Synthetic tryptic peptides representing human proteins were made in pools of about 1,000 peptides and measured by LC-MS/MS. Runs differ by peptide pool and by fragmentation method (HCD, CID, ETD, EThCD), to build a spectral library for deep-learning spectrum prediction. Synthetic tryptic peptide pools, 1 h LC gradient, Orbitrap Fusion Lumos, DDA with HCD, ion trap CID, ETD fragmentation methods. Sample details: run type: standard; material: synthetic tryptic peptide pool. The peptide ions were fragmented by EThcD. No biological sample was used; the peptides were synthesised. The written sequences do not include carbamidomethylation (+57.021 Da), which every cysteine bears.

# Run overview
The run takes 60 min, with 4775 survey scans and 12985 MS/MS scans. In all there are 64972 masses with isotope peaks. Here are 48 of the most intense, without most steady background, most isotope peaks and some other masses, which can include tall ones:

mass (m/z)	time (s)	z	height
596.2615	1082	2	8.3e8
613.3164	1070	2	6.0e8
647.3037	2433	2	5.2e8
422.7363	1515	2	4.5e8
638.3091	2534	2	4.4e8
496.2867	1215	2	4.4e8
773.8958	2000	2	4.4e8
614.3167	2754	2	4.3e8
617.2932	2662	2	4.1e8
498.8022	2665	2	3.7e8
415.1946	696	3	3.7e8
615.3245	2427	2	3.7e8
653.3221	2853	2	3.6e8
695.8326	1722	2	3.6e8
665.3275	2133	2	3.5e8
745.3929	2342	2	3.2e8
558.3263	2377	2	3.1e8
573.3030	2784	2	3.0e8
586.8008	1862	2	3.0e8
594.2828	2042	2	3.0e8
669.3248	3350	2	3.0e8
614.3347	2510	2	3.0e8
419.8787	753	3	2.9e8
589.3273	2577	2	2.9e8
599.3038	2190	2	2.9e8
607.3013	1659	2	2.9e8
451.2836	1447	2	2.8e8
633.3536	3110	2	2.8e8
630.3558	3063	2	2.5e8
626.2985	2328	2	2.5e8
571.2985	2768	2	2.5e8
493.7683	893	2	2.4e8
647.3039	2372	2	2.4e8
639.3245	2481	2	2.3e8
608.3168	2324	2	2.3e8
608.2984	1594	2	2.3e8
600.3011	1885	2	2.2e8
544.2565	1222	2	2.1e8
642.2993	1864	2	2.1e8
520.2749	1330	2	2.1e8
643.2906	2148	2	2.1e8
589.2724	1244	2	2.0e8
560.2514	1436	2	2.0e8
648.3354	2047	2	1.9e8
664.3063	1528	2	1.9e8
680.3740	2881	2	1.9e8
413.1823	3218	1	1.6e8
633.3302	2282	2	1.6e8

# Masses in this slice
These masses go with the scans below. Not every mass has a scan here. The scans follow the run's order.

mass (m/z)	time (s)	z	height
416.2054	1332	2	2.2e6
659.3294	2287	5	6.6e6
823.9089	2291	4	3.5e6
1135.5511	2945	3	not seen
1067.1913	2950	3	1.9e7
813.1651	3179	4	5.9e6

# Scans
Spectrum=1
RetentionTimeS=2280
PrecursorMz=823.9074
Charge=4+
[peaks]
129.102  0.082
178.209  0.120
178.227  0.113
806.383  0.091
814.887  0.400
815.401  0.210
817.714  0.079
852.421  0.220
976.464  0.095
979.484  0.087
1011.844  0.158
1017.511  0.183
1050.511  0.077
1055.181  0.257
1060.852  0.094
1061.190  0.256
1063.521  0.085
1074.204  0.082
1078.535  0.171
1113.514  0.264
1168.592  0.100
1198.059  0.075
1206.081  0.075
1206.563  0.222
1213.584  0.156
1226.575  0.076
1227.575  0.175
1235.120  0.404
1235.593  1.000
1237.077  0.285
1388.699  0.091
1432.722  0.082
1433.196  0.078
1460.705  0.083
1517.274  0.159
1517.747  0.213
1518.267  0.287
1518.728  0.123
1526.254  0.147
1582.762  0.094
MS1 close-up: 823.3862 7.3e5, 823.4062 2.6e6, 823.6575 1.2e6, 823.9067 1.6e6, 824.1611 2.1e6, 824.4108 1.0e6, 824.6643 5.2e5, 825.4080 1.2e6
Ion assignments: 979.484 [y26^3], 1388.699 [z24^2], 1460.705 [z26^2], 1517.274 [z27^2], 1011.844 [z27^3], 976.464 [c9], 1113.514 [c10], 1226.575 [c11], 1198.059 [c21^2], 1517.747 [c27^2], 1055.181 [c28^3], 129.102 [y1-18]
Rank 1: DQLGSSFHSHLPELHMFQTQGKIGNQVEK [very likely, 90%]

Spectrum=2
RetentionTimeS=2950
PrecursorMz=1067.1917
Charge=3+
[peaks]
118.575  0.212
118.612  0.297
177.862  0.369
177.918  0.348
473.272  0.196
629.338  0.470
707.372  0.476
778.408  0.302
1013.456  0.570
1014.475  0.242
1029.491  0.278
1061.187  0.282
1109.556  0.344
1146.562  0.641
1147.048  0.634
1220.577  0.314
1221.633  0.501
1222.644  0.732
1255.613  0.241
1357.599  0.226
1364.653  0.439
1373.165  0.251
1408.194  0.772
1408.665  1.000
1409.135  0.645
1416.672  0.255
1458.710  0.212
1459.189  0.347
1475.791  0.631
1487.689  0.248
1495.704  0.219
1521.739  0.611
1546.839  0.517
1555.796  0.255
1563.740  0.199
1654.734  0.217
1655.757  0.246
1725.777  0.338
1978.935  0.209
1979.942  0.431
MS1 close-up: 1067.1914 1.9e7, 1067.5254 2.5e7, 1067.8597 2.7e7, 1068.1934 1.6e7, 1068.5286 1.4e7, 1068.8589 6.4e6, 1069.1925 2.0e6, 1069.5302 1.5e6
Ion assignments: 1357.599 [y11], 1146.562 [y21^2], 1255.613 [y23^2], 1029.491 [y29^3], 629.338 [z5], 1654.734 [z14], 1725.777 [z15], 1978.935 [z18], 1364.653 [z25^2], 1458.710 [z27^2], 473.272 [c5], 707.372 [c7], 778.408 [c8], 1109.556 [c11], 1222.644 [c12], 1475.791 [c15], 1546.839 [c16], 1521.739 [c29^2], 1655.757 [z14+1], 1979.942 [z18+1], 1221.633 [c12-1], 1061.187 [prec-18^3]
Rank 1: IPGTSAYAFPSLGPVALAEHTCPCGEVLER [very likely, 90%]

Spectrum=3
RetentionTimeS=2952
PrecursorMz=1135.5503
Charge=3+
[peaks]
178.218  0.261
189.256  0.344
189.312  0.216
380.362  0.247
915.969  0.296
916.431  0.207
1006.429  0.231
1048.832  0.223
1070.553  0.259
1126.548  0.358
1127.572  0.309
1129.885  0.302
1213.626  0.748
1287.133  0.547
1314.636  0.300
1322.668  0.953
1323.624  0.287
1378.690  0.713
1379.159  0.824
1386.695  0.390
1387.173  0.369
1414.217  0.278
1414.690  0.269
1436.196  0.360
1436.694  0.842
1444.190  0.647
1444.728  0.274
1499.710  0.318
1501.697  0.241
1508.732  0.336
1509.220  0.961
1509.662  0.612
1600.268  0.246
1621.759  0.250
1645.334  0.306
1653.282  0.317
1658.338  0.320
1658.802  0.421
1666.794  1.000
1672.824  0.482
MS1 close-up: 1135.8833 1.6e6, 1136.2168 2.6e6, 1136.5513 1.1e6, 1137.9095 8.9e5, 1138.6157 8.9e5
Ion assignments: 915.969 [y16^2], 1213.626 [y21^2], 1287.133 [y22^2], 1322.668 [y23^2], 1386.695 [y24^2], 1444.190 [y25^2], 1508.732 [y26^2], 1127.572 [z19^2], 1314.636 [z23^2], 1378.690 [z24^2], 1436.196 [z25^2], 1499.710 [y26-18^2], 1129.885 [prec-17^3], 1436.694 [z25^2 isotope]
Rank 1: FLQEDQAM[Oxidation]GVYLYGELMVSEDARQQQLAR [very likely, 90%]

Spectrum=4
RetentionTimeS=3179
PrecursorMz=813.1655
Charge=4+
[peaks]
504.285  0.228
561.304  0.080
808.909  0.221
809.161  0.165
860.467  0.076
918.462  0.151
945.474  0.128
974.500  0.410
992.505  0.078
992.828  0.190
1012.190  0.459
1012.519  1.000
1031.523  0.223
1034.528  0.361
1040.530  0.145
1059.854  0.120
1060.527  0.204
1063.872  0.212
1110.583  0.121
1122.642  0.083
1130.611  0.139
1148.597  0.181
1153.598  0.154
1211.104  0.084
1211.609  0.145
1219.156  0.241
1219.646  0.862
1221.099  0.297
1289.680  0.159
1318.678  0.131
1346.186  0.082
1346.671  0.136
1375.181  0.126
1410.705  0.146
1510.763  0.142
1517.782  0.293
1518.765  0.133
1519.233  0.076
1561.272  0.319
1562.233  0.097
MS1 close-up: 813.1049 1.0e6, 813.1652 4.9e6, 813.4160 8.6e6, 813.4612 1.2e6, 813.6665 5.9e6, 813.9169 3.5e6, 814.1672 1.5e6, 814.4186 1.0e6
Ion assignments: 945.474 [y25^3], 974.500 [y26^3], 1517.782 [y27^2], 1012.190 [y27^3], 1040.530 [z28^3], 561.304 [c5], 918.462 [c8], 1031.523 [c9], 1130.611 [c10], 1375.181 [c25^2], 1060.527 [y19-17^2], 808.909 [prec-17^4], 809.161 [prec-17^4 isotope], 1012.519 [y27^3 isotope]
Rank 1: NTLSQEVEIVEEHVTSLGLAQNPENQSRK [very likely, 90%]

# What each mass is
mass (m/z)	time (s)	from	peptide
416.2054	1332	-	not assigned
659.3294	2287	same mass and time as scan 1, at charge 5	DQLGSSFHSHLPELHMFQTQGKIGNQVEK
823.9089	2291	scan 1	DQLGSSFHSHLPELHMFQTQGKIGNQVEK
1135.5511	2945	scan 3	FLQEDQAM[Oxidation]GVYLYGELMVSEDARQQQLAR
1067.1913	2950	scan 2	IPGTSAYAFPSLGPVALAEHTCPCGEVLER
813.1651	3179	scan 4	NTLSQEVEIVEEHVTSLGLAQNPENQSRK